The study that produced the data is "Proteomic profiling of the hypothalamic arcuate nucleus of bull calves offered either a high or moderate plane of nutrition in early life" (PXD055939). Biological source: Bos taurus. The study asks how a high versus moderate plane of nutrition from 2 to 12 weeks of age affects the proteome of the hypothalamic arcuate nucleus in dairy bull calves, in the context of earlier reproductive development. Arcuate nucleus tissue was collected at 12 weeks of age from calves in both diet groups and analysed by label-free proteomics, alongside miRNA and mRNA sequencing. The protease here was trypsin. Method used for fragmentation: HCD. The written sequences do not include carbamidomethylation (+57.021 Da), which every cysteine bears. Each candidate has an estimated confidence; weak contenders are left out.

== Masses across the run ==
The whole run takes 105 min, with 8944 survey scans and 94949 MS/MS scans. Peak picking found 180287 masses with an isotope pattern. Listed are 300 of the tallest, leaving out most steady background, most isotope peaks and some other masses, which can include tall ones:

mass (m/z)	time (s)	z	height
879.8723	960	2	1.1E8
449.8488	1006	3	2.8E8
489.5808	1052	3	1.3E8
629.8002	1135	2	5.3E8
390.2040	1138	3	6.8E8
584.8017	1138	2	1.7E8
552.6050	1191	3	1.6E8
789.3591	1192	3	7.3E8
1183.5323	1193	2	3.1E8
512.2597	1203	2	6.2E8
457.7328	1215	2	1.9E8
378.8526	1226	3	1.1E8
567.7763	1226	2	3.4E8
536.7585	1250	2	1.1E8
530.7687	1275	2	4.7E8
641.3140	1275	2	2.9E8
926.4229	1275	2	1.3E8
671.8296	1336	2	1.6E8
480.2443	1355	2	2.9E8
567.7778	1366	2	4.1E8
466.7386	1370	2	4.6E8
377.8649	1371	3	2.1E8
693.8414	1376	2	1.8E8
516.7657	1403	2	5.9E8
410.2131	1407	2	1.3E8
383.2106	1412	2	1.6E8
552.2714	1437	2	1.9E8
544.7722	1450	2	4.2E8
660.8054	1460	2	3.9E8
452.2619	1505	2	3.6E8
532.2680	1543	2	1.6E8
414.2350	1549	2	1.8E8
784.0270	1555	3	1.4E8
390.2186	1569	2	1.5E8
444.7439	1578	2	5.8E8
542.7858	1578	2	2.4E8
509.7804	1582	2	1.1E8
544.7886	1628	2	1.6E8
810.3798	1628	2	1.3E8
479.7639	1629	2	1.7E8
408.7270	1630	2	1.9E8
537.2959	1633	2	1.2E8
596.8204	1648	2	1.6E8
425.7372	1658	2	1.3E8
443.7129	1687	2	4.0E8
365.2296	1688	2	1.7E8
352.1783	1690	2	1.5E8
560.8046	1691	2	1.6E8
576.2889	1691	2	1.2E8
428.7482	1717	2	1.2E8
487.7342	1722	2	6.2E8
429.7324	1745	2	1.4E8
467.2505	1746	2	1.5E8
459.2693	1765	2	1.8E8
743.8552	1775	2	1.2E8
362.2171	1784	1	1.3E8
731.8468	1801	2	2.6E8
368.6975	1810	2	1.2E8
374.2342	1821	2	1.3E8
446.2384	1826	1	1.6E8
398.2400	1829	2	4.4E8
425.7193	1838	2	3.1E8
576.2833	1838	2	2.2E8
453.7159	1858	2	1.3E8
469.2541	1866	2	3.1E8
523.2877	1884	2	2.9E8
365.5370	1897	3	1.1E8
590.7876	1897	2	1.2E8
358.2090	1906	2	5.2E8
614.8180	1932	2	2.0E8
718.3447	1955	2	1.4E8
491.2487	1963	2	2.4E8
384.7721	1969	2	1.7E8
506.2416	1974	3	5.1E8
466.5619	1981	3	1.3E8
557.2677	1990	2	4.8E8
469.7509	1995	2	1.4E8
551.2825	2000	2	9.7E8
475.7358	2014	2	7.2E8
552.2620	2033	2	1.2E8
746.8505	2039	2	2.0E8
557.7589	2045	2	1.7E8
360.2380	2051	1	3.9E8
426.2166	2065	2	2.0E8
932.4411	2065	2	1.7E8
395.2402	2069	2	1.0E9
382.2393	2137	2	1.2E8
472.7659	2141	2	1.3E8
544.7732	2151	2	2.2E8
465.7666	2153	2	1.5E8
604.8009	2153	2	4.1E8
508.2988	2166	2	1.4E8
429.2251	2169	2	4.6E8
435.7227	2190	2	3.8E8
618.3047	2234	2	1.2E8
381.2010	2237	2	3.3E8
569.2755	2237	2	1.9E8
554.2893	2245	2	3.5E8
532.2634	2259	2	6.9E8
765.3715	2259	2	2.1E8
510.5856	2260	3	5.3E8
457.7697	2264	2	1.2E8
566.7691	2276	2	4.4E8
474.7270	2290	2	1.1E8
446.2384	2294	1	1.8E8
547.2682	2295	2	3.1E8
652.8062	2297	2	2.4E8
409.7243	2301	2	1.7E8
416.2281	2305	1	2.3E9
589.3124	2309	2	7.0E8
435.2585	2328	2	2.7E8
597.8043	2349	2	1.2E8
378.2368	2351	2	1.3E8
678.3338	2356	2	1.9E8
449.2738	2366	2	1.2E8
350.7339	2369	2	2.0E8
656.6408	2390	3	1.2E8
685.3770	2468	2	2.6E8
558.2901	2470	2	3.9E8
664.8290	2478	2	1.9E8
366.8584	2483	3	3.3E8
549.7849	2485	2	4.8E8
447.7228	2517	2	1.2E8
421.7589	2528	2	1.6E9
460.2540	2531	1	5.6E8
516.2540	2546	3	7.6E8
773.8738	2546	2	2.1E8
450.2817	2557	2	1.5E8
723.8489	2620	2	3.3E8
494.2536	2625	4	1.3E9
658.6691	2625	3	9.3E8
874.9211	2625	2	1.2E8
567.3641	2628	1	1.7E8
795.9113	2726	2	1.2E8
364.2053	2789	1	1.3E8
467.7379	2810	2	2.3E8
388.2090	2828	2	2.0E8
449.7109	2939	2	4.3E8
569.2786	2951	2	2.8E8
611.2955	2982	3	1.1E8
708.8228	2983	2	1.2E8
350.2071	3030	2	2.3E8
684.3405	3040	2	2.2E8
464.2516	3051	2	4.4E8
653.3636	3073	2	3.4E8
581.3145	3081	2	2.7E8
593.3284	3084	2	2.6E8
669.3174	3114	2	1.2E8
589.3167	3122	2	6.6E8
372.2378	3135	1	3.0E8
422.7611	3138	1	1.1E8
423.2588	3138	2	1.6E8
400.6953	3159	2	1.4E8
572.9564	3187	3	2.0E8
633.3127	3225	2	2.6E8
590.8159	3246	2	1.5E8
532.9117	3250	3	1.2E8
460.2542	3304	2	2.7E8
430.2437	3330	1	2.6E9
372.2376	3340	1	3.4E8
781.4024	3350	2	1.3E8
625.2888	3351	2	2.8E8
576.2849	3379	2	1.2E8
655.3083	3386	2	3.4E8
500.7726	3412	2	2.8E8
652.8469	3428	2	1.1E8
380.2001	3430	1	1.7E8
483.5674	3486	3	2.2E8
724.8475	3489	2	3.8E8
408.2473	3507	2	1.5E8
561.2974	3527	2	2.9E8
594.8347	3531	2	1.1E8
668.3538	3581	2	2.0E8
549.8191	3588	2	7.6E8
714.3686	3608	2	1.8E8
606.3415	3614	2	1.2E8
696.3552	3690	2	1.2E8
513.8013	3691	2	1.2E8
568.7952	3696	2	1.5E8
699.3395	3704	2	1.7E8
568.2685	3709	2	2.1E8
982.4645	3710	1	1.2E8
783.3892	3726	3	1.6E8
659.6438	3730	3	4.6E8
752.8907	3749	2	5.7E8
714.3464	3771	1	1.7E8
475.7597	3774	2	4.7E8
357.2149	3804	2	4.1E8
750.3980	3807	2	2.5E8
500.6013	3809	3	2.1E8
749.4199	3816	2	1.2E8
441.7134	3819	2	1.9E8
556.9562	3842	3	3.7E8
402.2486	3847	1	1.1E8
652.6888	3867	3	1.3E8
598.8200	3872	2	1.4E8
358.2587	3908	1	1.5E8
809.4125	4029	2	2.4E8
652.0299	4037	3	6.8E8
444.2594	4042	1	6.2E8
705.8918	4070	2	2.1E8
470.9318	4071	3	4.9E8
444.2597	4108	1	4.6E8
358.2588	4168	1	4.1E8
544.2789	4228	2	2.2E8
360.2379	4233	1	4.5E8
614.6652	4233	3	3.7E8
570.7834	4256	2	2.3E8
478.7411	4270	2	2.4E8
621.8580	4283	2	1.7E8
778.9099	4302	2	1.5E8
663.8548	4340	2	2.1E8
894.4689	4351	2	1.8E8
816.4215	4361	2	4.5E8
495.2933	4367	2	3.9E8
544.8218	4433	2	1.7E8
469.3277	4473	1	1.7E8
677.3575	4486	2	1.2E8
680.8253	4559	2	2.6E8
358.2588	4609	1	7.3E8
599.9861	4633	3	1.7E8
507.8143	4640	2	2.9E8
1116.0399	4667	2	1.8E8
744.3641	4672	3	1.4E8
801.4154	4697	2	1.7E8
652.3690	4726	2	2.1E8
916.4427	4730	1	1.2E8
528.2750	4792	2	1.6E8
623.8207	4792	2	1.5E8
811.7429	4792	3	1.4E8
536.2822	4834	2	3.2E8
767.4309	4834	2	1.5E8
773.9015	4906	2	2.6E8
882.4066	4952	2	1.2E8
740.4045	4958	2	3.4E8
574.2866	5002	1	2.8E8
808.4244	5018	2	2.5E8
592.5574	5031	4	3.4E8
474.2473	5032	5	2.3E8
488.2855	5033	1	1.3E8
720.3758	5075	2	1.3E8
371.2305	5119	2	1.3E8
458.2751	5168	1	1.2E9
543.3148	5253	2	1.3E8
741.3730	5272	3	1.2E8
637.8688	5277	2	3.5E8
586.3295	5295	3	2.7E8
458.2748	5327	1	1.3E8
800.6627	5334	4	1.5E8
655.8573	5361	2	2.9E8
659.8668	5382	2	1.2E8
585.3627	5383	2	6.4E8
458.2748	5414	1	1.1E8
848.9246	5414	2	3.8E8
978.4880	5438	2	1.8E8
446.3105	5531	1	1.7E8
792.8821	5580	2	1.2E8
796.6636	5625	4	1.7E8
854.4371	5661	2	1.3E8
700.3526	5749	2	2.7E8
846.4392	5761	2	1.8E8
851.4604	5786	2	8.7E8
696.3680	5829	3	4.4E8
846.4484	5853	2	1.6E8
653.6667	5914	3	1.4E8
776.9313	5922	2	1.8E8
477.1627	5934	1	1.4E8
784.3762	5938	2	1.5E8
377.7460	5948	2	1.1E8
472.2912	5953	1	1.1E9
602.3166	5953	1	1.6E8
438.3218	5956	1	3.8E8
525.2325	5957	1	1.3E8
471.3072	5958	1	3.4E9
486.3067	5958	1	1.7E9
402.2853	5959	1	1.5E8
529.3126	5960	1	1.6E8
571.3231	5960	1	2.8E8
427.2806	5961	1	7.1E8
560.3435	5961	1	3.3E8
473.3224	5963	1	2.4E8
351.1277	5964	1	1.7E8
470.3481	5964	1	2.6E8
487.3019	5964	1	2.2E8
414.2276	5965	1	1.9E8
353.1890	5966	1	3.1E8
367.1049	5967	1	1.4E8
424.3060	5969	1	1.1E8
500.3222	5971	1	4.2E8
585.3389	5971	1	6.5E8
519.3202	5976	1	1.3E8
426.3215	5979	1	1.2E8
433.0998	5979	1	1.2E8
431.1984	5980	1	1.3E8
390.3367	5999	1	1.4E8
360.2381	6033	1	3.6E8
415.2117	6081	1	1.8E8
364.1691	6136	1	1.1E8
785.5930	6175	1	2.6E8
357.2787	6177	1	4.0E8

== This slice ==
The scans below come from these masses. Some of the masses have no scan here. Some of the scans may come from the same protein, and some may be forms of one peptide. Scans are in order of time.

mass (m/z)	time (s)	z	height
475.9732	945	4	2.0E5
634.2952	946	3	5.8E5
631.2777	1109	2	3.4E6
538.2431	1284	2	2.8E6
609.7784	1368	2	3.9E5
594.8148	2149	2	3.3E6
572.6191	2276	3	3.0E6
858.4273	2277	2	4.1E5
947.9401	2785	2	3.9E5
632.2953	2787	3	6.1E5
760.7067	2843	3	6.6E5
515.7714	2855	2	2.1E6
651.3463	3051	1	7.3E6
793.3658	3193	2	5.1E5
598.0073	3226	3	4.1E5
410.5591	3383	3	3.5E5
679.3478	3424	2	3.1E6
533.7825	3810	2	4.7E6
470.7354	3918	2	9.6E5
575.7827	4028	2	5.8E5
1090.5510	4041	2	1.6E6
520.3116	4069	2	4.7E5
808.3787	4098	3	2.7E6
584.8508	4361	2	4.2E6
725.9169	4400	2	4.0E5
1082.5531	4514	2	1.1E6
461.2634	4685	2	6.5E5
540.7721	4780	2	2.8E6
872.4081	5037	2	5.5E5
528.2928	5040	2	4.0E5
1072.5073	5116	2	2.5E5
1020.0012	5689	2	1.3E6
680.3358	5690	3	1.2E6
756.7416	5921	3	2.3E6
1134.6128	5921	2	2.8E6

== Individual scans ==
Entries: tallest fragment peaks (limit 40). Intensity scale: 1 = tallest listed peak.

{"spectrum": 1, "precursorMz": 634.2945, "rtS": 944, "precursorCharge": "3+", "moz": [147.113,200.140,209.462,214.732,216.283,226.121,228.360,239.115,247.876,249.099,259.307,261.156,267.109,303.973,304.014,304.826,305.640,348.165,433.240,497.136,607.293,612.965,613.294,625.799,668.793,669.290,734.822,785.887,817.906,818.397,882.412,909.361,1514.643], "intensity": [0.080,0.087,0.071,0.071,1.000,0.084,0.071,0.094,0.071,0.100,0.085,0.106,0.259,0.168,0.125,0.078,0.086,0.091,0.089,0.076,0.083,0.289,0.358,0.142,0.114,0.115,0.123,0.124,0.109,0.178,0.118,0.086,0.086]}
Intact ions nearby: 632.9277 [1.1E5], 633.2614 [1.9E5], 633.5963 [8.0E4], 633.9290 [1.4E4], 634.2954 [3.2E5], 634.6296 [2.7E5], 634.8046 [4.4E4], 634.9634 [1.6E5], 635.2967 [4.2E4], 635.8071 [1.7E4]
Best hit: HEVAKPEM[+15.9949]SENAETANK (prob. 90%)
From: LIM domain and actin binding 1 (LIMA1, E1BDU8)
Interpreted peaks:
- 147.113: y1
- 261.156: y2
- 433.240: y4
- 668.793: y12²⁺
- 882.412: y16²⁺
- 267.109: b2
- 734.822: b13²⁺
- 249.099: b2-H2O
- 348.165: b3-H2O
- 239.115: a2
- 612.965: precursor-CH4SO³⁺
- 613.294: precursor-CH4SO³⁺ M+1
- 669.290: y12²⁺ M+1

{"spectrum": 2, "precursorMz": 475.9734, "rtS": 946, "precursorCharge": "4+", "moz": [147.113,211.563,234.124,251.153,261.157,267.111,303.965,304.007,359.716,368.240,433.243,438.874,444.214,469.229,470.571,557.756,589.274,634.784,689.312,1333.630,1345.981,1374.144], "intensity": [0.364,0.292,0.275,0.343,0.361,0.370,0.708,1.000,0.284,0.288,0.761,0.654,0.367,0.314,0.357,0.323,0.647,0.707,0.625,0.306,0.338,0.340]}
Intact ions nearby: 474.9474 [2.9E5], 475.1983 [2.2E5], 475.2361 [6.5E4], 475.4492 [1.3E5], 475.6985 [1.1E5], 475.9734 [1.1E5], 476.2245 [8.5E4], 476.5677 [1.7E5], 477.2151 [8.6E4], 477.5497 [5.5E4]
Same neutral mass as scan 1, at another charge and at about the same time. Shared peaks include scan 1's b2, y1, y2 and y4.
Best hit: HEVAKPEM[+15.9949]SENAETANK (prob. 90%)
From: LIM domain and actin binding 1 (LIMA1, E1BDU8)
Interpreted peaks:
- 147.113: y1
- 261.157: y2
- 433.243: y4
- 267.111: b2
- 634.784: b11²⁺

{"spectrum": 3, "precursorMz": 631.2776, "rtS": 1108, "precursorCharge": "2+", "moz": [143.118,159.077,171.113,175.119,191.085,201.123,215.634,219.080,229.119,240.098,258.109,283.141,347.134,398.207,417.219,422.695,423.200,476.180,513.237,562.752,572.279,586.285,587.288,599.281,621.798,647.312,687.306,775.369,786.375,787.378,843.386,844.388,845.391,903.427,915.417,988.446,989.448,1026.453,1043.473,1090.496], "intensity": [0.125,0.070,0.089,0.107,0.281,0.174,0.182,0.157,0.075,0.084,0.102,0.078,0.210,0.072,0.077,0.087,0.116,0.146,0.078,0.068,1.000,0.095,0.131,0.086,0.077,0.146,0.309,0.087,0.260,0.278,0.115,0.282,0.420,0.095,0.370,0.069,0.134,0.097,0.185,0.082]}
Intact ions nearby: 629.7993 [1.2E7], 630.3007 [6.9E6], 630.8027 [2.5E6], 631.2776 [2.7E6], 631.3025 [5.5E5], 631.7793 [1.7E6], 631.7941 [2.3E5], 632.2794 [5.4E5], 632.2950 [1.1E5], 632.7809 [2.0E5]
Best hit: M[+15.9949]AQEVDPQGDR (prob. 99%)
From: Interferon-induced GTP-binding protein Mx1 (MX1, P79135)
Interpreted peaks:
- 175.119: y1
- 572.279: y5
- 687.306: y6
- 786.375: y7
- 915.417: y8
- 1043.473: y9
- 219.080: b2
- 347.134: b3
- 476.180: b4
- 1026.453: y9-NH3
- 513.237: y9-H2O²⁺
- 283.141: b3-CH4SO
- 191.085: a2
- 599.281: precursor-CH4SO²⁺
- 201.123: int EV-CO
- 229.119: int EV
- 240.098: int QE-H2O
- 258.109: int QE

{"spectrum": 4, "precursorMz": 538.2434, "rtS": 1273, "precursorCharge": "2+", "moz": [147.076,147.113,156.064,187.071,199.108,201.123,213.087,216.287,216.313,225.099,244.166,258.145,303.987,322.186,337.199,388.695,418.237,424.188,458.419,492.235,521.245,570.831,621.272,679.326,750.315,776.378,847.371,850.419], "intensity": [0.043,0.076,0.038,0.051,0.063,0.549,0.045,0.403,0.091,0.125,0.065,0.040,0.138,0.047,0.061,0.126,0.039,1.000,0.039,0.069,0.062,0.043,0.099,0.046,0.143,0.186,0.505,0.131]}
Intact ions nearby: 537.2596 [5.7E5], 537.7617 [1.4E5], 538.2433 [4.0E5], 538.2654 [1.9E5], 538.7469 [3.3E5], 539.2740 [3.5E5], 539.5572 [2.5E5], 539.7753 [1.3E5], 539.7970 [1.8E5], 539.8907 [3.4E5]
Best hit: DIPEEESEK (prob. 99%)
From: Interferon-induced GTP-binding protein Mx1 (MX1, P79135)
Interpreted peaks:
- 147.113: y1
- 492.235: y4
- 621.272: y5
- 750.315: y6
- 847.371: y7
- 424.188: y7²⁺
- 258.145: y2-H2O
- 201.123: a2

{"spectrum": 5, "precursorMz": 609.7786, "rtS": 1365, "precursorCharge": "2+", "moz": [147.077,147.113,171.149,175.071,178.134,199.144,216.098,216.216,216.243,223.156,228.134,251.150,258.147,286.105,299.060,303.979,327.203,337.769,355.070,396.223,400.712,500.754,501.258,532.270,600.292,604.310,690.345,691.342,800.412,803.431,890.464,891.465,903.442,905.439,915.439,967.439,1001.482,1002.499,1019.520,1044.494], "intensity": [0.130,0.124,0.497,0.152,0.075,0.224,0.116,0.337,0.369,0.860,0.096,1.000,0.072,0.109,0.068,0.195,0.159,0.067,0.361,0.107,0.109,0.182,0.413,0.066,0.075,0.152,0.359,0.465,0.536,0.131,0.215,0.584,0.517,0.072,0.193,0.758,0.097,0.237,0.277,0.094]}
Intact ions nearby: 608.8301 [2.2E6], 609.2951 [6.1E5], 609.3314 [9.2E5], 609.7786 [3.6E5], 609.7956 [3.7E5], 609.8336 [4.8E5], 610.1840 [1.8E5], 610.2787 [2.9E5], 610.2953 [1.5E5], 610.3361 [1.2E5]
Best hit: SSEDPNAEEIK (prob. 90%)
From: Lipid droplet-associated hydrolase (LDAH, A0AAA9SI10)
Interpreted peaks:
- 147.113: y1
- 800.412: y7
- 400.712: y7²⁺
- 915.439: y8
- 1044.494: y9
- 175.071: b2
- 501.258: y4-NH3
- 286.105: b3-H2O
- 147.077: a2
Further peaks fit a co-eluting peptide: VVQSISAQQEK, charge 2, m/z 608.83; its peaks: b2 199.144, b3 327.203, y4 532.270, y6 690.345, y7 803.431

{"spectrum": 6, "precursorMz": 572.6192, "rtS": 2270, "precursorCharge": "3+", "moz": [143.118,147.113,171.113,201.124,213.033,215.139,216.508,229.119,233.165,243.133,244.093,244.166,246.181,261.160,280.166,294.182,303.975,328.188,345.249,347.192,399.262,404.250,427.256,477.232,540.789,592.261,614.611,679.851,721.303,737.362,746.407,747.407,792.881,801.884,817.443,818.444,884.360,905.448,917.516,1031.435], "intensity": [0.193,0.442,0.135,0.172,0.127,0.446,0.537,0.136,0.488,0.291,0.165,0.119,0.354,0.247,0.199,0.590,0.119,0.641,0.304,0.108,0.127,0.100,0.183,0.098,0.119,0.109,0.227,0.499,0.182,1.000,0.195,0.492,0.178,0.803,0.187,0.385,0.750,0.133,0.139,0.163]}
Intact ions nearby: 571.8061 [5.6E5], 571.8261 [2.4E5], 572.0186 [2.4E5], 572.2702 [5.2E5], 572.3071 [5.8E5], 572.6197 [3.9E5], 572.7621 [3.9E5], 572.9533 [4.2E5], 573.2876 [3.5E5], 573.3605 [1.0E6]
Best hit: IEDIRLEQENEAEK (prob. 90%)
From: Interferon-induced GTP-binding protein Mx1 (MX1, P79135)
Interpreted peaks:
- 147.113: y1
- 347.192: y3
- 679.851: y11²⁺
- 737.362: y12²⁺
- 801.884: y13²⁺
- 243.133: b2
- 792.881: y13-H2O²⁺
- 215.139: a2

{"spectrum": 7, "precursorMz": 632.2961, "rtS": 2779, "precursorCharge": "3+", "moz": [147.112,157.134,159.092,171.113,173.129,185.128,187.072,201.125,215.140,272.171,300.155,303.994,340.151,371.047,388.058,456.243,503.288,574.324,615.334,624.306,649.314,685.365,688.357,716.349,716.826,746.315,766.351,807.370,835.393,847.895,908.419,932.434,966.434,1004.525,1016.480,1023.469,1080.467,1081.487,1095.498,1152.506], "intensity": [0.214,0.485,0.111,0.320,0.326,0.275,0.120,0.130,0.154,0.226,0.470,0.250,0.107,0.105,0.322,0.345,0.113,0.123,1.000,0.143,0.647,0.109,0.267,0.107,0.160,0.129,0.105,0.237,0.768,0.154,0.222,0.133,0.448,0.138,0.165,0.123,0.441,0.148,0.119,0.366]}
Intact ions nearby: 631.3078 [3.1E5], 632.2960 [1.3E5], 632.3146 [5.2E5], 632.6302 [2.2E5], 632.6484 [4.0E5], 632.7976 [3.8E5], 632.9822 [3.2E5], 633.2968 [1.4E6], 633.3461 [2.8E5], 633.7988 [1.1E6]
Best hit: SLYVAEYHSEPVEDEK (prob. 90%)
From: Probable ATP-dependent RNA helicase DDX6 (DDX6, E1BDM8)
Interpreted peaks:
- 147.112: y1
- 716.349: y6
- 932.434: y8
- 716.826: y12²⁺
- 766.351: y13²⁺
- 847.895: y14²⁺
- 201.125: b2
- 173.129: a2

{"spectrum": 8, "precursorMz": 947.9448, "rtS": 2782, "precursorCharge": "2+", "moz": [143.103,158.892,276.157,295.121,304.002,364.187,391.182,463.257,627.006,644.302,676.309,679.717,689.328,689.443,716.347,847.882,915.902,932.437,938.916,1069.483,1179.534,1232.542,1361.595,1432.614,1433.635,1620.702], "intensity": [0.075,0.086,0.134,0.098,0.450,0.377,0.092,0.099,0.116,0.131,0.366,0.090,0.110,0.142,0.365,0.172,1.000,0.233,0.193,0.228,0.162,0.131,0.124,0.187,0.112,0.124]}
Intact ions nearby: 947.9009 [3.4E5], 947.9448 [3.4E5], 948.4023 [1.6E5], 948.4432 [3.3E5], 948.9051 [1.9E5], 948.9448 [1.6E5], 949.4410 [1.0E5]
Best hit: SLYVAEYHSEPVEDEK (prob. 90%)
From: Probable ATP-dependent RNA helicase DDX6 (DDX6, E1BDM8)
Interpreted peaks:
- 276.157: y2
- 391.182: y3
- 716.347: y6
- 1069.483: y9
- 1232.542: y10
- 1361.595: y11
- 1432.614: y12
- 847.882: y14²⁺
- 364.187: b3
- 463.257: b4
- 1179.534: b10

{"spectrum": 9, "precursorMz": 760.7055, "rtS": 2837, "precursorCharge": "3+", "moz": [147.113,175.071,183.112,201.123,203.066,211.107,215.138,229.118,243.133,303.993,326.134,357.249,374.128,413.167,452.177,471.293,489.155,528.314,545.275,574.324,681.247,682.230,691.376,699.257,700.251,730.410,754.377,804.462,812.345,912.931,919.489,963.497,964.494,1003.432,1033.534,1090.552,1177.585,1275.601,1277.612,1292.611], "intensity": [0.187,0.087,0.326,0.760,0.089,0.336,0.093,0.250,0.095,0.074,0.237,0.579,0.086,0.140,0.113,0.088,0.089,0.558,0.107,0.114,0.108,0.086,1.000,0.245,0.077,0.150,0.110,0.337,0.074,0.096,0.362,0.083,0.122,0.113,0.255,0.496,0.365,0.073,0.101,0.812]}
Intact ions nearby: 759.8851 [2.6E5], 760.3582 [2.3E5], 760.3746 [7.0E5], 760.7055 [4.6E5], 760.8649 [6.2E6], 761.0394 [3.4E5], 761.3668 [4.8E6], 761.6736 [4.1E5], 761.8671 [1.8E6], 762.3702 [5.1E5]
Best hit: EVVQSTEPNAGHLAIAECQAR (prob. 60%)
From: NAD-dependent protein deacylase sirtuin-5, mitochondrial (SIRT5, Q3ZBQ0), if the peptide is right
Interpreted peaks:
- 754.377: y14²⁺
- 912.931: y17²⁺
- 229.118: b2
- 211.107: b2-H2O
- 201.123: a2
Further peaks fit a co-eluting peptide: EVDSGNDIYGNPIK, charge 2, m/z 760.86; its peaks: y1 147.113, y3 357.249, y4 471.293, y5 528.314, y6 691.376, y7 804.462, y8 919.489, y9 1033.534, y10 1090.552, y11 1177.585, y12 1292.611

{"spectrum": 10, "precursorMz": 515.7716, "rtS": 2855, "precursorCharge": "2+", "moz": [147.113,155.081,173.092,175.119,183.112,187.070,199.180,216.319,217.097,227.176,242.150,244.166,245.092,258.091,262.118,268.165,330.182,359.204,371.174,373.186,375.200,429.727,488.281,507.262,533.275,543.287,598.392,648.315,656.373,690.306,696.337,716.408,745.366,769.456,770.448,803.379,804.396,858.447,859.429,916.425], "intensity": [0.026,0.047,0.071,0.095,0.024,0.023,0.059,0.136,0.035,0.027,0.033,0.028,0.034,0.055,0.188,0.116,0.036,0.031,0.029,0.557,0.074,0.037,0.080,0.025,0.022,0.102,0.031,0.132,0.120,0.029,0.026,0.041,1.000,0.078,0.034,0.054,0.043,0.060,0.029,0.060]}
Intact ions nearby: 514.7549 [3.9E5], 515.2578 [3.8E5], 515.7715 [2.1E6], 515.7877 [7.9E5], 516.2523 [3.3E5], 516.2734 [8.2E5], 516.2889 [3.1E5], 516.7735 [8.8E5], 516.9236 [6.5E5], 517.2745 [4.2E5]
Best hit: ATIPCLAER (prob. 99%)
From: Interferon-induced GTP-binding protein Mx1 (MX1, P79135)
Interpreted peaks:
- 175.119: y1
- 375.200: y3
- 488.281: y4
- 648.315: y5
- 745.366: y6
- 373.186: y6²⁺
- 858.447: y7
- 429.727: y7²⁺
- 173.092: b2
- 155.081: b2-H2O
- 268.165: b3-H2O
- 507.262: precursor-NH3²⁺
- 258.091: int PC
- 371.174: int IPC

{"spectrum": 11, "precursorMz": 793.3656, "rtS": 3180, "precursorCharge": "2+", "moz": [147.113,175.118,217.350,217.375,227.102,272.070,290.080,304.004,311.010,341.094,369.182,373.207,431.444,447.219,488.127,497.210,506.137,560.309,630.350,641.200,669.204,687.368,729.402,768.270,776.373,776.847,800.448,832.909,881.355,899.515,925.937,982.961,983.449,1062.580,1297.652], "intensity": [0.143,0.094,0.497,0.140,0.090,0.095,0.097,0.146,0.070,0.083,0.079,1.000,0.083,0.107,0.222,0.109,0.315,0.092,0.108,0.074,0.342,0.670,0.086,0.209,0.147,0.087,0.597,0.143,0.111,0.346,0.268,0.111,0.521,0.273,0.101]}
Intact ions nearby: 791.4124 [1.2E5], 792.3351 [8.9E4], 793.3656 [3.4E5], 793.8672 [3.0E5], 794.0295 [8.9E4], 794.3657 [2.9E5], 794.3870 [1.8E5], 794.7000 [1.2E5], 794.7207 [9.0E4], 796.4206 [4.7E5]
Best hit: ECSM[+15.9949]YVIGGSIPEK (prob. 99%)
From: Omega-amidase NIT2 (NIT2, Q2T9R6)
Interpreted peaks:
- 147.113: y1
- 373.207: y3
- 630.350: y6
- 687.368: y7
- 800.448: y8
- 899.515: y9
- 1062.580: y10
- 290.080: b2
- 272.070: b2-H2O
- 506.137: b4-H2O
- 669.204: b5-H2O
- 768.270: b6-H2O
- 881.355: b7-H2O
- 227.102: int PE

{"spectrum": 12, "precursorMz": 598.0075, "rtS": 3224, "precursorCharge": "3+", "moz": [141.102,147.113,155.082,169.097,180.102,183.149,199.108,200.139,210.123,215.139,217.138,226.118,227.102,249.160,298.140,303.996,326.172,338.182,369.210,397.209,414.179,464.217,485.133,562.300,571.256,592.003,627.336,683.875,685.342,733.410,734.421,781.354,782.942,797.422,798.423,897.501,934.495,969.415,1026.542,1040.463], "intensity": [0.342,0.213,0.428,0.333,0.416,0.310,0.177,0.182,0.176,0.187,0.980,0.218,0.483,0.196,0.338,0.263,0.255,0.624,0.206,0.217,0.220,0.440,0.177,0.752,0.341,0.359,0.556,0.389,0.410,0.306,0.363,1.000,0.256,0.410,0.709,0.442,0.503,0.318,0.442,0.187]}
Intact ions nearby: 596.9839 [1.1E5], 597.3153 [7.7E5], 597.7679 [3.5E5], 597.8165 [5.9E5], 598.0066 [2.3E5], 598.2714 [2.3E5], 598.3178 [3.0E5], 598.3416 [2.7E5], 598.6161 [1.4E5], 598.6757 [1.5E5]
Best hit: QVVVITQNIDELHRK (prob. 90%)
From: NAD-dependent protein deacylase sirtuin-5, mitochondrial (SIRT5, Q3ZBQ0)
Interpreted peaks:
- 147.113: y1
- 797.422: y6
- 627.336: y10²⁺
- 683.875: y11²⁺
- 733.410: y12²⁺
- 782.942: y13²⁺
- 210.123: b2-H2O
- 200.139: a2
- 592.003: precursor-H2O³⁺

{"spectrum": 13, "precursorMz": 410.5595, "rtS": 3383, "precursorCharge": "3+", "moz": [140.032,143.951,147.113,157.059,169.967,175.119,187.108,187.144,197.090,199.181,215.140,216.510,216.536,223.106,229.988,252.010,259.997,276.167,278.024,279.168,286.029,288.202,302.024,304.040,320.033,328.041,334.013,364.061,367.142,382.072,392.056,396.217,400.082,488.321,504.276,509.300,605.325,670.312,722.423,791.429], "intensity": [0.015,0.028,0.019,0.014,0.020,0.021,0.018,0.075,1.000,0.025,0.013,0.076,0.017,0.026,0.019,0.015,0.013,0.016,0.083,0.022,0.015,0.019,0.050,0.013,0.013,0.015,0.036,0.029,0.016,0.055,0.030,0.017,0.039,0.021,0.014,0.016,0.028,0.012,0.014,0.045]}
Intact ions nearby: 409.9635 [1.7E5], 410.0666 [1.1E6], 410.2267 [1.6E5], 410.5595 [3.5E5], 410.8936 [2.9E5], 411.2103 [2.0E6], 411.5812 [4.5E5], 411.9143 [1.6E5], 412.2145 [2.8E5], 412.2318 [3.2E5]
Best hit: QELHYASLLR (prob. 90%)
From: Leukocyte specific transcript 1 (A0ABI0NN38)
Interpreted peaks:
- 175.119: y1
- 288.202: y2
- 488.321: y4
- 722.423: y6

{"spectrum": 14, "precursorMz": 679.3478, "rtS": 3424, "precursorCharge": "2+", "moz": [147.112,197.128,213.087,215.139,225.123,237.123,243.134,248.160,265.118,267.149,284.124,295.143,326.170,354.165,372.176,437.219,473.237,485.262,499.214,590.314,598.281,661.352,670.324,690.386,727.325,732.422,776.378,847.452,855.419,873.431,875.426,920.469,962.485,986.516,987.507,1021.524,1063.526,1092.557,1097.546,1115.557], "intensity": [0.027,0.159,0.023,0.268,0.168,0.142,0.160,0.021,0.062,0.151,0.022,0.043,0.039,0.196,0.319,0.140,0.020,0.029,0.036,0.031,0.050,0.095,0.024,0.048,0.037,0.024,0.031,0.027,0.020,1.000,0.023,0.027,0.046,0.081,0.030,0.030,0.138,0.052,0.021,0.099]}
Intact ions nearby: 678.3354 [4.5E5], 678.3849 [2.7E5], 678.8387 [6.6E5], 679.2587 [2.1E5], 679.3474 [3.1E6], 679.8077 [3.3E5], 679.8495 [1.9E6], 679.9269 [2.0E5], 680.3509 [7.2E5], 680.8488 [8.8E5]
Best hit: EIEIPDASQVEK (prob. 99%)
From: Interferon-induced GTP-binding protein Mx1 (MX1, P79135)
Interpreted peaks:
- 147.112: y1
- 590.314: y5
- 661.352: y6
- 776.378: y7
- 873.431: y8
- 437.219: y8²⁺
- 986.516: y9
- 1115.557: y10
- 243.134: b2
- 372.176: b3
- 485.262: b4
- 1097.546: y10-H2O
- 225.123: b2-H2O
- 354.165: b3-H2O
- 215.139: a2
- 213.087: int PD
- 284.124: int PDA
- 326.170: int IPD
- 499.214: int PDASQ
- 598.281: int PDASQV
Further peaks fit a co-eluting peptide: TYATTEPFIDAK, charge 2, m/z 678.84; its peaks: b2 265.118, y6 690.386, y8 920.469, y9 1021.524, y10 1092.557

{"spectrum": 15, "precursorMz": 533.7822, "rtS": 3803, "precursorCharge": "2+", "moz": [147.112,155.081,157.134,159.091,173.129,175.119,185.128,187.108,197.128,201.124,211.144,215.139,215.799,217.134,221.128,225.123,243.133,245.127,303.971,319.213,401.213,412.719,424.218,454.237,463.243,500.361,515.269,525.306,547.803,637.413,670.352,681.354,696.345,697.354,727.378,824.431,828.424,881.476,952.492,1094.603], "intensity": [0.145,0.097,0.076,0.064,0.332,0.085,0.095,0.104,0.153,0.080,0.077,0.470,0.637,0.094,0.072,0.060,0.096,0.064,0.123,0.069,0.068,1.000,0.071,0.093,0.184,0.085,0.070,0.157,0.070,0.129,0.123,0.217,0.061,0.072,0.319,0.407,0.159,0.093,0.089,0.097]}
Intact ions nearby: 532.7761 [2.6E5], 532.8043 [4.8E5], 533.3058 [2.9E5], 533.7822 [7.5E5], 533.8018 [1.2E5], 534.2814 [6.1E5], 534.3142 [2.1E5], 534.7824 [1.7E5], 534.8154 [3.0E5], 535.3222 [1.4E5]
Best hit: ELPGFVNYK (prob. 99%)
From: Interferon-induced GTP-binding protein Mx1 (MX1, P79135)
Interpreted peaks:
- 147.112: y1
- 424.218: y3
- 670.352: y5
- 727.378: y6
- 824.431: y7
- 412.719: y7²⁺
- 243.133: b2
- 225.123: b2-H2O
- 215.139: a2
- 155.081: int PG
- 211.144: int LP

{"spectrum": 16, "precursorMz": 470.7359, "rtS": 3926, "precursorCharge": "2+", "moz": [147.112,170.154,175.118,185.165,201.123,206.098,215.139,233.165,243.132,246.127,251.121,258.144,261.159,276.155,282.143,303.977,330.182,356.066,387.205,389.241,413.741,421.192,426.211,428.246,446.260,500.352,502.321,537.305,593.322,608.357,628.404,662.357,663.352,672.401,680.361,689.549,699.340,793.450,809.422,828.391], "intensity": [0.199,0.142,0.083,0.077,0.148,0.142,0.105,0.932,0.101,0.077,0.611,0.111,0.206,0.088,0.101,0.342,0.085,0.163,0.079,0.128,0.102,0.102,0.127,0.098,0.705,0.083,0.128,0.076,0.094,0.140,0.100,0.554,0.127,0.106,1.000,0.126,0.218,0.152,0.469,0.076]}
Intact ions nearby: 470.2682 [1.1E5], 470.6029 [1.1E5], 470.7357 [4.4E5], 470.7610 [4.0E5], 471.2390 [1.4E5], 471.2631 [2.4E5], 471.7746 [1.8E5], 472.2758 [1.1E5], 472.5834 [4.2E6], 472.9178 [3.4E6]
Best hit: MFCLIEK (prob. 99%)
From: Interferon-induced GTP-binding protein Mx1 (MX1, P79135)
Interpreted peaks:
- 147.112: y1
- 276.155: y2
- 389.241: y3
- 502.321: y4
- 662.357: y5
- 809.422: y6
- 258.144: y2-H2O
- 251.121: a2
- 387.205: int CLI
- 421.192: int FCL

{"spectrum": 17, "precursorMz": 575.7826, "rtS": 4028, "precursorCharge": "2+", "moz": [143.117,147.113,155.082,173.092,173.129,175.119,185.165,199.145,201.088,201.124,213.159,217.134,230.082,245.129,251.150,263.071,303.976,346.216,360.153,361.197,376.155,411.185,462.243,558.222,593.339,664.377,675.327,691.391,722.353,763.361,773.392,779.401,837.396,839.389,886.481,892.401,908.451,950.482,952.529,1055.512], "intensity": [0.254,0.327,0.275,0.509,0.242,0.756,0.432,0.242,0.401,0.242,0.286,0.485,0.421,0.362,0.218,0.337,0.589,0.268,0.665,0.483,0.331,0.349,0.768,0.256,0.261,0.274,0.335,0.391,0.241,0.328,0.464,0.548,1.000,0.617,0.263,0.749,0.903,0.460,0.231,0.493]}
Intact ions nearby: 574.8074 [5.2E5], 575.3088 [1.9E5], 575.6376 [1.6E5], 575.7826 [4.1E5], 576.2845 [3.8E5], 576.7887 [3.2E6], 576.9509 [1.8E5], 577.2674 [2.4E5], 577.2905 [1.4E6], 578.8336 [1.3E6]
Best hit: EALDM[+15.9949]LTWR (prob. 99%)
From: CD109 antigen (CD109, A0A3Q1M6A2)
Interpreted peaks:
- 175.119: y1
- 361.197: y2
- 462.243: y3
- 722.353: y5
- 837.396: y6
- 950.482: y7
- 201.088: b2
- 773.392: y6-CH4SO
- 886.481: y7-CH4SO
- 411.185: b4-H2O
- 558.222: b5-H2O
- 173.092: a2
- 376.155: int LDM[+15.9949]

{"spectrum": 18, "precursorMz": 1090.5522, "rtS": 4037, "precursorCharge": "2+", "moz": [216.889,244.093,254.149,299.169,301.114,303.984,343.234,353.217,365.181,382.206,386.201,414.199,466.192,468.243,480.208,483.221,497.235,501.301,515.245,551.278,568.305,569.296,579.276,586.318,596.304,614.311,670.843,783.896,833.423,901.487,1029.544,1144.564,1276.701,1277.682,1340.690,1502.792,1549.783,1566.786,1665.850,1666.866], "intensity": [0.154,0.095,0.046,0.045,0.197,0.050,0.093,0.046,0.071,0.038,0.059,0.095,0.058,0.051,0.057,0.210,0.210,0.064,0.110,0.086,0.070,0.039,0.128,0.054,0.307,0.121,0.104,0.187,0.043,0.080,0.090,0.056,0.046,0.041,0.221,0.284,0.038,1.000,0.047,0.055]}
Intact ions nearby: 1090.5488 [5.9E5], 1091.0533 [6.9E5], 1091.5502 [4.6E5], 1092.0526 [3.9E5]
Best hit: DQGLTVPEPVDQGPM[+15.9949]VSAPVK (prob. 65%); else DQGLTVPEPVDQGP[+15.9949]MVSAPVK (prob. 10%)
Interpreted peaks, assuming the first:
- 343.234: y3
- 501.301: y5
- 901.487: y9
- 1029.544: y10
- 1144.564: y11
- 1340.690: y13
- 670.843: y13²⁺
- 1566.786: y15
- 783.896: y15²⁺
- 1665.850: y16
- 833.423: y16²⁺
- 244.093: b2
- 301.114: b3
- 414.199: b4
- 515.245: b5
- 614.311: b6
- 1502.792: y15-CH4SO
- 497.235: b5-H2O
- 596.304: b6-H2O
- 386.201: a4
- 586.318: a6
- 299.169: int QGL
- 1666.866: y16 M+1

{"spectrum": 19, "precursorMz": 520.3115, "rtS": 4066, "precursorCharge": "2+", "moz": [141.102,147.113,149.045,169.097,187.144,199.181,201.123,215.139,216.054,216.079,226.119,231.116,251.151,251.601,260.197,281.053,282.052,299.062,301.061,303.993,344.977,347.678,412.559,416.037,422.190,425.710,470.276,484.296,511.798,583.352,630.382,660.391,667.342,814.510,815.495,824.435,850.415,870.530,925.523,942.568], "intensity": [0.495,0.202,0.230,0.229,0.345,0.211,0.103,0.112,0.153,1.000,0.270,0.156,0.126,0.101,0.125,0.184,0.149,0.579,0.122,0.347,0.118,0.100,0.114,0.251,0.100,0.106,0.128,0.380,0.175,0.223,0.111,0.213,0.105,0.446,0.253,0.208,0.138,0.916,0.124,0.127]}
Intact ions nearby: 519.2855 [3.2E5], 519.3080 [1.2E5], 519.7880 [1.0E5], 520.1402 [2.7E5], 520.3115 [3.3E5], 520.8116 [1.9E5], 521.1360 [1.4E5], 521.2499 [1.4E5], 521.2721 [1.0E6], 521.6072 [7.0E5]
Best hit: PQALEQLLK (prob. 99%)
From: E3 ubiquitin-protein ligase RNF31 (RNF31, E1BMK3)
Interpreted peaks:
- 147.113: y1
- 260.197: y2
- 630.382: y5
- 814.510: y7
- 942.568: y8
- 226.119: b2
- 667.342: b6
- 511.798: precursor-NH3²⁺

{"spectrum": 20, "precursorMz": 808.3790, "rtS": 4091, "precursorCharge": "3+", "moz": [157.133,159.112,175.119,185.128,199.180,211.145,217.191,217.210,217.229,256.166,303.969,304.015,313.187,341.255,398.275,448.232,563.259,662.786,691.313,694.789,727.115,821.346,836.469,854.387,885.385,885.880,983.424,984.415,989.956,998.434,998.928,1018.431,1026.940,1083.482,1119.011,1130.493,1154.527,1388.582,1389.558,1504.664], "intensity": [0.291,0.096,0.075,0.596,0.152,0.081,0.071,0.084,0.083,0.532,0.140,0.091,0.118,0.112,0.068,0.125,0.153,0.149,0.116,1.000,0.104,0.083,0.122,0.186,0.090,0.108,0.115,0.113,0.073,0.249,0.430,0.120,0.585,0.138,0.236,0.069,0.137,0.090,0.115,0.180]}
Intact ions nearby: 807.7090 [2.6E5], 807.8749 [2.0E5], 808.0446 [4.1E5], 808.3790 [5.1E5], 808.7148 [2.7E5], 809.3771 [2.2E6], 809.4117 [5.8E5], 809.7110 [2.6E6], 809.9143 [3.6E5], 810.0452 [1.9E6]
Best hit: no reliable match

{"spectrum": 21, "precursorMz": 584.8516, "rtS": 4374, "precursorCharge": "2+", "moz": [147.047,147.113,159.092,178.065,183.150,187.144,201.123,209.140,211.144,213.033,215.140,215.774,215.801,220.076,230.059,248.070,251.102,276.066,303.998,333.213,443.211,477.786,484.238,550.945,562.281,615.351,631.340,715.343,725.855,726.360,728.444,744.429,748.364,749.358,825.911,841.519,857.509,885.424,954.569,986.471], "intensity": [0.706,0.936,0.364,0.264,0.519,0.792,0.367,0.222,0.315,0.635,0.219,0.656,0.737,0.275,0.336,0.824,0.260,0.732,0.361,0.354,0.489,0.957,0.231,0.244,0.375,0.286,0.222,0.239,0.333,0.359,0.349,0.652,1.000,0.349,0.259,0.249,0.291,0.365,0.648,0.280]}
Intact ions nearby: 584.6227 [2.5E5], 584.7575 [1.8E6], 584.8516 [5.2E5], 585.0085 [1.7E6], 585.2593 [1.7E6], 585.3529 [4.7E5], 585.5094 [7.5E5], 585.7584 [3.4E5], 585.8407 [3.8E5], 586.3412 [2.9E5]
Best hit: TLPLLENQIK (prob. 99%)
From: Interferon-induced GTP-binding protein Mx1 (MX1, P79135)
Interpreted peaks:
- 147.113: y1
- 631.340: y5
- 744.429: y6
- 857.509: y7
- 954.569: y8
- 477.786: y8²⁺
- 215.140: b2
- 187.144: a2
Further peaks fit a co-eluting peptide: SCCDYSLHVDITHWNDSVK, charge 4, m/z 584.76; its peaks: b2 248.070, y3 333.213, y5 562.281, y6 748.364, y7 885.424, y8 986.471

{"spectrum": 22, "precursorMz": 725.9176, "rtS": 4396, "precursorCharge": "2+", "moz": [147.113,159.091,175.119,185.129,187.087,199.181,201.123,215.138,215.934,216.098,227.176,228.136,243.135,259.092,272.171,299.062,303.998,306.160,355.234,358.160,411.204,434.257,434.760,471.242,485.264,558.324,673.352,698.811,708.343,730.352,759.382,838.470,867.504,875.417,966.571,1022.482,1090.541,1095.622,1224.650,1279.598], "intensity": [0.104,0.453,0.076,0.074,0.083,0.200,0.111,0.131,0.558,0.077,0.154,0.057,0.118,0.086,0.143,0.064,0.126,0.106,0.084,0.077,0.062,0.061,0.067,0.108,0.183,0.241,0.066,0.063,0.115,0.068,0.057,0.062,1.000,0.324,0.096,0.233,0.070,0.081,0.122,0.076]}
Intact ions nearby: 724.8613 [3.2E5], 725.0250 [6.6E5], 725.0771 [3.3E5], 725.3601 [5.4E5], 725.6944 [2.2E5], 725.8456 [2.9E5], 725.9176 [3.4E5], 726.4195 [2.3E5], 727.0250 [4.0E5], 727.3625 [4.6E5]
Best hit: LIEEVPLGQSIPR (prob. 99%)
From: E3 ubiquitin-protein ligase RNF31 (RNF31, E1BMK3)
Interpreted peaks:
- 175.119: y1
- 272.171: y2
- 867.504: y8
- 434.257: y8²⁺
- 966.571: y9
- 1095.622: y10
- 1224.650: y11
- 227.176: b2
- 485.264: b4
- 199.181: a2
- 358.160: int EEV
- 471.242: int IEEV
- 434.760: y8²⁺ M+1

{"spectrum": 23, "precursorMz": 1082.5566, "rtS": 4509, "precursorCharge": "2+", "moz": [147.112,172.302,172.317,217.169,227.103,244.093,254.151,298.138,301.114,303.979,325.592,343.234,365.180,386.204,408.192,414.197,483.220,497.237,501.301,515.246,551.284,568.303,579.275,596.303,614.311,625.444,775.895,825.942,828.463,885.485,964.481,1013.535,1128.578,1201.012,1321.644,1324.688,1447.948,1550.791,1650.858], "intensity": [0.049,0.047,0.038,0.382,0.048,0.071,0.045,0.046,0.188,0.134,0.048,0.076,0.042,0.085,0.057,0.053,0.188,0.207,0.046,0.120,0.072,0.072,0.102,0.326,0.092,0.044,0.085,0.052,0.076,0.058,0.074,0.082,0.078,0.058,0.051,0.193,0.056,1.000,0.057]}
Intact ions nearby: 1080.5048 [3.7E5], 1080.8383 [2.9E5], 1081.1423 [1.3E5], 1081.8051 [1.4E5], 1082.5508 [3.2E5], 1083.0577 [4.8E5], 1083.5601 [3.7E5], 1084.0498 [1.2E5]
Best hit: DQGLTVPEPVDQGPMVSAPVK (prob. 75%)
Interpreted peaks:
- 147.112: y1
- 343.234: y3
- 501.301: y5
- 828.463: y8
- 885.485: y9
- 1013.535: y10
- 1128.578: y11
- 1324.688: y13
- 1550.791: y15
- 775.895: y15²⁺
- 244.093: b2
- 301.114: b3
- 414.197: b4
- 515.246: b5
- 614.311: b6
- 497.237: b5-H2O
- 596.303: b6-H2O
- 386.204: a4
- 227.103: int PE

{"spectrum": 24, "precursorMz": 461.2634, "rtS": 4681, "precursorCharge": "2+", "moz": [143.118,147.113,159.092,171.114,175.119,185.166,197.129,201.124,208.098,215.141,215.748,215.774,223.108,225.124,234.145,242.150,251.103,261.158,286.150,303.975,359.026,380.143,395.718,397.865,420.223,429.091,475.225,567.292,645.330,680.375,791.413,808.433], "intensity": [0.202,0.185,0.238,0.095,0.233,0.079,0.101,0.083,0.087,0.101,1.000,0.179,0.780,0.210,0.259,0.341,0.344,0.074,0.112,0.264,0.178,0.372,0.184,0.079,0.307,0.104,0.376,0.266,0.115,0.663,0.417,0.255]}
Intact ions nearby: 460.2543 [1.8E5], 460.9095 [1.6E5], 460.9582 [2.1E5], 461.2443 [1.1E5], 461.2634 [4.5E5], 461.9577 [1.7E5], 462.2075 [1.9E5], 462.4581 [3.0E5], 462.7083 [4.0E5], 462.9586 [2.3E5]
Best hit: IQLFWSK (prob. 99%)
From: CD109 antigen (CD109, A0A3Q1M6A2)
Interpreted peaks:
- 147.113: y1
- 234.145: y2
- 420.223: y3
- 567.292: y4
- 680.375: y5
- 808.433: y6
- 242.150: b2
- 791.413: y6-NH3
- 395.718: y6-H2O²⁺
- 225.124: b2-NH3
- 261.158: int LF
- 159.092: immonium W

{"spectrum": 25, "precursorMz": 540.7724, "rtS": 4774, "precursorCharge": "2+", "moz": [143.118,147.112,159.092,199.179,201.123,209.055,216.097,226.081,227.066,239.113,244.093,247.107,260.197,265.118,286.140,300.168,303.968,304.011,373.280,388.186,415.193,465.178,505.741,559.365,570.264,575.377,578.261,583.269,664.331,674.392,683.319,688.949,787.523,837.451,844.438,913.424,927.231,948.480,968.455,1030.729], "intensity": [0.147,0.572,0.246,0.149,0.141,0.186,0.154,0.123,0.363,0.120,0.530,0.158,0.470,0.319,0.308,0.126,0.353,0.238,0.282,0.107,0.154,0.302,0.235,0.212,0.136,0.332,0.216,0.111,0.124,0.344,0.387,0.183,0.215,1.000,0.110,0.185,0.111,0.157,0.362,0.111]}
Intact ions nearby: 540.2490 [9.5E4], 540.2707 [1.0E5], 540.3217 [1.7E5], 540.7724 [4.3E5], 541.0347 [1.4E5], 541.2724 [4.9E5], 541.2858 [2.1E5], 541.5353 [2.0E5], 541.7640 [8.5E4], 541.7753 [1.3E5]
Best hit: DQYDWLLK (prob. 99%)
From: Interferon-induced GTP-binding protein Mx1 (MX1, P79135)
Interpreted peaks:
- 147.112: y1
- 260.197: y2
- 373.280: y3
- 559.365: y4
- 674.392: y5
- 837.451: y6
- 244.093: b2
- 948.480: y7-NH3
- 226.081: b2-H2O
- 227.066: b2-NH3
- 216.097: a2
- 465.178: int YDW
- 578.261: int YDWL
- 159.092: immonium W

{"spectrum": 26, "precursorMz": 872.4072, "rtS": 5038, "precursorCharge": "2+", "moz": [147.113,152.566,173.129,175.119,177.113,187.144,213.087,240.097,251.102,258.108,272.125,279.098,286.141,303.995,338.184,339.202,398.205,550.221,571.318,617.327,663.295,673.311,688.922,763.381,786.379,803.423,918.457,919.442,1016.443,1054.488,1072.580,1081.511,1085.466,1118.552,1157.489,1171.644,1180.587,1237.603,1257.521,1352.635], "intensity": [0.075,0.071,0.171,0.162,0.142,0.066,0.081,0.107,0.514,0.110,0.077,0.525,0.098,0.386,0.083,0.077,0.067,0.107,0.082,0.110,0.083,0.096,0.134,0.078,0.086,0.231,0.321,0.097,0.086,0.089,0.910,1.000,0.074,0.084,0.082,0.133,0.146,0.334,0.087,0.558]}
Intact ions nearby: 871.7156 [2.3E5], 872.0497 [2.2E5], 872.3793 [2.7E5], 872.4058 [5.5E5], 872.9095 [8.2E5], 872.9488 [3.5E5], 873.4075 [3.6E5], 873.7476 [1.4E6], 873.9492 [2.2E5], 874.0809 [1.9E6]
Best hit: DYIDGVYDSVELAER (prob. 99%)
From: CD109 antigen (CD109, A0A3Q1M6A2)
Interpreted peaks:
- 175.119: y1
- 617.327: y5
- 803.423: y7
- 918.457: y8
- 1081.511: y9
- 1180.587: y10
- 1237.603: y11
- 1352.635: y12
- 279.098: b2
- 663.295: b6
- 251.102: a2
- 272.125: int DGV
- 286.141: int IDG

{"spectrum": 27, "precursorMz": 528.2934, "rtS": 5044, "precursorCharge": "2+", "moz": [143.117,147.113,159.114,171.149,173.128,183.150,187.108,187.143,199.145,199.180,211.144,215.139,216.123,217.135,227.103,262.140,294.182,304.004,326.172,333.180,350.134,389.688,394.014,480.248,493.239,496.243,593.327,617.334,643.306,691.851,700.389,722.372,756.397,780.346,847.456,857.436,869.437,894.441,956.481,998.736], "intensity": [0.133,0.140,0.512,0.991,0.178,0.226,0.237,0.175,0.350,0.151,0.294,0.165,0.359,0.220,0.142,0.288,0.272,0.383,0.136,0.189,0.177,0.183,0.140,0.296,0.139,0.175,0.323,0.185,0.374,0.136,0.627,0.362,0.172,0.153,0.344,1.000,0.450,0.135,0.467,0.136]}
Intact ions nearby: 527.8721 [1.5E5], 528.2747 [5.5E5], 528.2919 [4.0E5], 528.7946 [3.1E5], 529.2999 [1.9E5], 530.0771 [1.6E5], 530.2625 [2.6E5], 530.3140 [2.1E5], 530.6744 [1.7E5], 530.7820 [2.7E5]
Best hit: VVTLFSDFK (prob. 99%)
From: CD109 antigen (CD109, A0A3Q1M6A2)
Interpreted peaks:
- 147.113: y1
- 294.182: y2
- 496.243: y4
- 643.306: y5
- 756.397: y6
- 857.436: y7
- 199.145: b2
- 171.149: a2
- 350.134: int FSD

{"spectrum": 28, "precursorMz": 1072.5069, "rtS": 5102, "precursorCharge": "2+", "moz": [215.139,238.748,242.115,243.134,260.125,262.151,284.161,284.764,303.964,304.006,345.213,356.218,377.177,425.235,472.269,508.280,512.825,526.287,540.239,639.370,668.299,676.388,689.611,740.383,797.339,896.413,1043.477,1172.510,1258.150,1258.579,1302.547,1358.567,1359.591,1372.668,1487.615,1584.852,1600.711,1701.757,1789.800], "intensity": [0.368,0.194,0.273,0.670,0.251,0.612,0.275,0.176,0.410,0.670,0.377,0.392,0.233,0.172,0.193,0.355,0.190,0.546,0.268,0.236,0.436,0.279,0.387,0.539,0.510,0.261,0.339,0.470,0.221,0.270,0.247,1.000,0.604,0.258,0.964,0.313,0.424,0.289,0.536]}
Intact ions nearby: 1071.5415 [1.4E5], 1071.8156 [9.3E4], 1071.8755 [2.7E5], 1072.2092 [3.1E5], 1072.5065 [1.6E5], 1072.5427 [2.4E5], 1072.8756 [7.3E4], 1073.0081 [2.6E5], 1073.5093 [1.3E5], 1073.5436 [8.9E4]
Best hit: EIISTIEGEEFVEQYDSR (prob. 99%)
From: Interferon-induced GTP-binding protein Mx1 (MX1, P79135)
Interpreted peaks:
- 262.151: y2
- 377.177: y3
- 540.239: y4
- 668.299: y5
- 797.339: y6
- 896.413: y7
- 1043.477: y8
- 1172.510: y9
- 1358.567: y11
- 1487.615: y12
- 1600.711: y13
- 1701.757: y14
- 243.134: b2
- 356.218: b3
- 425.235: b4-H2O
- 526.287: b5-H2O
- 639.370: b6-H2O
- 215.139: a2

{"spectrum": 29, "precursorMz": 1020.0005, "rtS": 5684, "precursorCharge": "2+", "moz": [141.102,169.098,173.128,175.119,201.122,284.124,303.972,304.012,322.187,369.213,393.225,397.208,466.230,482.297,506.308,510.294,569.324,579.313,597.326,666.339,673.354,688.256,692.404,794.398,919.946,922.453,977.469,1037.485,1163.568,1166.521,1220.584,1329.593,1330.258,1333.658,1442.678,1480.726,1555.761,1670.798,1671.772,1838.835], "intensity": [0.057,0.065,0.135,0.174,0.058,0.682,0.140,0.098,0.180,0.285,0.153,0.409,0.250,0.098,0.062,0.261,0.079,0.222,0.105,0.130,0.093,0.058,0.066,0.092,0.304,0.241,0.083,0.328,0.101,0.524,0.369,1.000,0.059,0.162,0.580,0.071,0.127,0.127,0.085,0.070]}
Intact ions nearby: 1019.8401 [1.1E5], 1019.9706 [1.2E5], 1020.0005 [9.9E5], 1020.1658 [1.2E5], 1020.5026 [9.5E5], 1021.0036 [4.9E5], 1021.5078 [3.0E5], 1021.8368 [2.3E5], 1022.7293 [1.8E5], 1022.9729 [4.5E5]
Best hit: SLPADILYEDQQCLAFR (prob. 99%)
From: Adenosine 5'-monophosphoramidase HINT2 (HINT2, Q8SQ21)
Interpreted peaks:
- 175.119: y1
- 322.187: y2
- 393.225: y3
- 506.308: y4
- 666.339: y5
- 794.398: y6
- 922.453: y7
- 1037.485: y8
- 1166.521: y9
- 1329.593: y10
- 1442.678: y11
- 1555.761: y12
- 1670.798: y13
- 919.946: y15²⁺
- 201.122: b2
- 369.213: b4
- 597.326: b6
- 466.230: b5-H2O
- 579.313: b6-H2O
- 692.404: b7-H2O
- 173.128: a2
- 141.102: int PA-CO
- 169.098: int PA
- 284.124: int PAD
- 397.208: int LPAD
- 510.294: int PADIL
- 673.354: int PADILY

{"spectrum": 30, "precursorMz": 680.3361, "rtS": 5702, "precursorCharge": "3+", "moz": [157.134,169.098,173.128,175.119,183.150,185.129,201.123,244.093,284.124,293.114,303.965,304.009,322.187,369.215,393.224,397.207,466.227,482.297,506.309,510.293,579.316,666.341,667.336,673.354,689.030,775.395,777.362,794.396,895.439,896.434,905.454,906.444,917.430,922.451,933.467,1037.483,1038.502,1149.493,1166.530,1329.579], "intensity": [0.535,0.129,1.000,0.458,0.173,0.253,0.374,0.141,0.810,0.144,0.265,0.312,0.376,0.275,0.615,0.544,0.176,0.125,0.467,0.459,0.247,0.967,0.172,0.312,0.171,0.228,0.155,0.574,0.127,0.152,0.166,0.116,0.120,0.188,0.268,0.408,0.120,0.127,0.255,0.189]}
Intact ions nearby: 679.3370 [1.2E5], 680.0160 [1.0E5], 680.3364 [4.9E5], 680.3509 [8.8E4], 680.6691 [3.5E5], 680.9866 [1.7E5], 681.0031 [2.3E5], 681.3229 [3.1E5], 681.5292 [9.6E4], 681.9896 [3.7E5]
Same neutral mass as scan 29, in a different charge state and at about the same time. Recurring here: that scan's y3, y4, y5, y6, y7, y8, y9 and y10.
Best hit: SLPADILYEDQQCLAFR (prob. 99%)
From: Adenosine 5'-monophosphoramidase HINT2 (HINT2, Q8SQ21)
Interpreted peaks:
- 175.119: y1
- 322.187: y2
- 393.224: y3
- 506.309: y4
- 666.341: y5
- 794.396: y6
- 922.451: y7
- 1037.483: y8
- 1166.530: y9
- 1329.579: y10
- 201.123: b2
- 369.215: b4
- 777.362: y6-NH3
- 1149.493: y9-NH3
- 466.227: b5-H2O
- 579.316: b6-H2O
- 173.128: a2
- 157.134: int LA-CO
- 169.098: int PA
- 185.129: int LA
- 244.093: int DQ
- 284.124: int PAD
- 293.114: int YE
- 397.207: int LPAD
- 510.293: int PADIL
- 673.354: int PADILY

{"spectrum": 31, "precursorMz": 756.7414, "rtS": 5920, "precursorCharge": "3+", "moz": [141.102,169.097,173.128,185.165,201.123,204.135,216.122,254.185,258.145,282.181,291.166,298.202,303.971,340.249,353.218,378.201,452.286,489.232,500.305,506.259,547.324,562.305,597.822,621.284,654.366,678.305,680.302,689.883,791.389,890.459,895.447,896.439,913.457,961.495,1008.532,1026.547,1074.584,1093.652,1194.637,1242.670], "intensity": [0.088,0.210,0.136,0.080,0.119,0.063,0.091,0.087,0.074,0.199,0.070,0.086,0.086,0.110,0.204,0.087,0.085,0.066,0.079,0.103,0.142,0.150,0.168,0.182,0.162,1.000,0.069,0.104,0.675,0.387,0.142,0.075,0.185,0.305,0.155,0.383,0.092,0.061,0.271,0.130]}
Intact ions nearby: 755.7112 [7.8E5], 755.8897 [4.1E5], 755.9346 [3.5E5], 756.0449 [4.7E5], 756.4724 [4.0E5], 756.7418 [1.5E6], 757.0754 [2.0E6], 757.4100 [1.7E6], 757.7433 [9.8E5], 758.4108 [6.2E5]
Best hit: SLGVEQDLALPAIAVIGDQSSGK (prob. 99%)
From: Interferon-induced GTP-binding protein Mx1 (MX1, P79135)
Interpreted peaks:
- 204.135: y2
- 291.166: y3
- 378.201: y4
- 506.259: y5
- 621.284: y6
- 678.305: y7
- 791.389: y8
- 890.459: y9
- 961.495: y10
- 1074.584: y11
- 1242.670: y13
- 201.123: b2
- 258.145: b3
- 913.457: b9
- 1026.547: b10
- 1194.637: b12
- 489.232: y5-NH3
- 895.447: b9-H2O
- 896.439: b9-NH3
- 1008.532: b10-H2O
- 173.128: a2
- 141.102: int PA-CO
- 169.097: int PA
- 282.181: int ALP
- 353.218: int ALPA
- 452.286: int PAIAV

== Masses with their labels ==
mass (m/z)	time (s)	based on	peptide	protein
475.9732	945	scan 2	HEVAKPEM[+15.9949]SENAETANK	LIMA1
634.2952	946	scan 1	HEVAKPEM[+15.9949]SENAETANK	LIMA1
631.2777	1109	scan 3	M[+15.9949]AQEVDPQGDR	MX1
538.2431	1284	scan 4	DIPEEESEK	MX1
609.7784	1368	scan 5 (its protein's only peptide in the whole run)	SSEDPNAEEIK	LDAH (rests on one peptide)
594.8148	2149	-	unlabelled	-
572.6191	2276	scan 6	IEDIRLEQENEAEK	MX1
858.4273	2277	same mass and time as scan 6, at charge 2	IEDIRLEQENEAEK	MX1
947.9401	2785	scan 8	SLYVAEYHSEPVEDEK	DDX6
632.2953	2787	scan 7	SLYVAEYHSEPVEDEK	DDX6
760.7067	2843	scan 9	EVVQSTEPNAGHLAIAECQAR (uncertain)	SIRT5, if the peptide is right
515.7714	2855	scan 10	ATIPCLAER	MX1
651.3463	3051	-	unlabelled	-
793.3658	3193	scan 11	ECSM[+15.9949]YVIGGSIPEK	NIT2
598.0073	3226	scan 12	QVVVITQNIDELHRK	SIRT5
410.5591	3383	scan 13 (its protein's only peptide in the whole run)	QELHYASLLR	Leukocyte specific transcript 1 (A0ABI0NN38) (rests on one peptide)
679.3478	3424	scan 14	EIEIPDASQVEK	MX1
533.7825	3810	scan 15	ELPGFVNYK	MX1
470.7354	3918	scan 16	MFCLIEK	MX1
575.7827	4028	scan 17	EALDM[+15.9949]LTWR	CD109
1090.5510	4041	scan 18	DQGLTVPEPVDQGPM[+15.9949]VSAPVK (uncertain)	-
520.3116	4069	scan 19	PQALEQLLK	RNF31
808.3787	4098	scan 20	unlabelled	-
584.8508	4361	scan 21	TLPLLENQIK	MX1
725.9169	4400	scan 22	LIEEVPLGQSIPR	RNF31
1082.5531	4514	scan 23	DQGLTVPEPVDQGPMVSAPVK (uncertain)	-
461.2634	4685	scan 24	IQLFWSK	CD109
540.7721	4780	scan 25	DQYDWLLK	MX1
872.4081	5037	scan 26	DYIDGVYDSVELAER	CD109
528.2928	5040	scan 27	VVTLFSDFK	CD109
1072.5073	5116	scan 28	EIISTIEGEEFVEQYDSR	MX1
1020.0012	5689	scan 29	SLPADILYEDQQCLAFR	HINT2
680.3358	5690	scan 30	SLPADILYEDQQCLAFR	HINT2
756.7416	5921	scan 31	SLGVEQDLALPAIAVIGDQSSGK	MX1
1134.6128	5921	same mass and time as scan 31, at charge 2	SLGVEQDLALPAIAVIGDQSSGK	MX1

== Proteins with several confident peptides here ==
- Scans 3, 4, 6, 10, 14, 15, 16, 21, 25, 28 and 31: 11 peptides of Interferon-induced GTP-binding protein Mx1 (MX1, P79135). These scans cover residues 50-72, 119-130, 220-230, 307-315, 327-336, 352-367, 374-391, 433-441, 495-508 and 610-617 of its 648 residues.
- Scans 17, 24, 26 and 27: 4 peptides of CD109 antigen (CD109, A0A3Q1M6A2). These scans cover residues 150-158, 559-565, 649-663 and 1106-1114 of its 1445 residues.
- Scans 19 and 22: 2 peptides of E3 ubiquitin-protein ligase RNF31 (RNF31, E1BMK3). These scans cover residues 171-179 and 1054-1066 of its 1069 residues.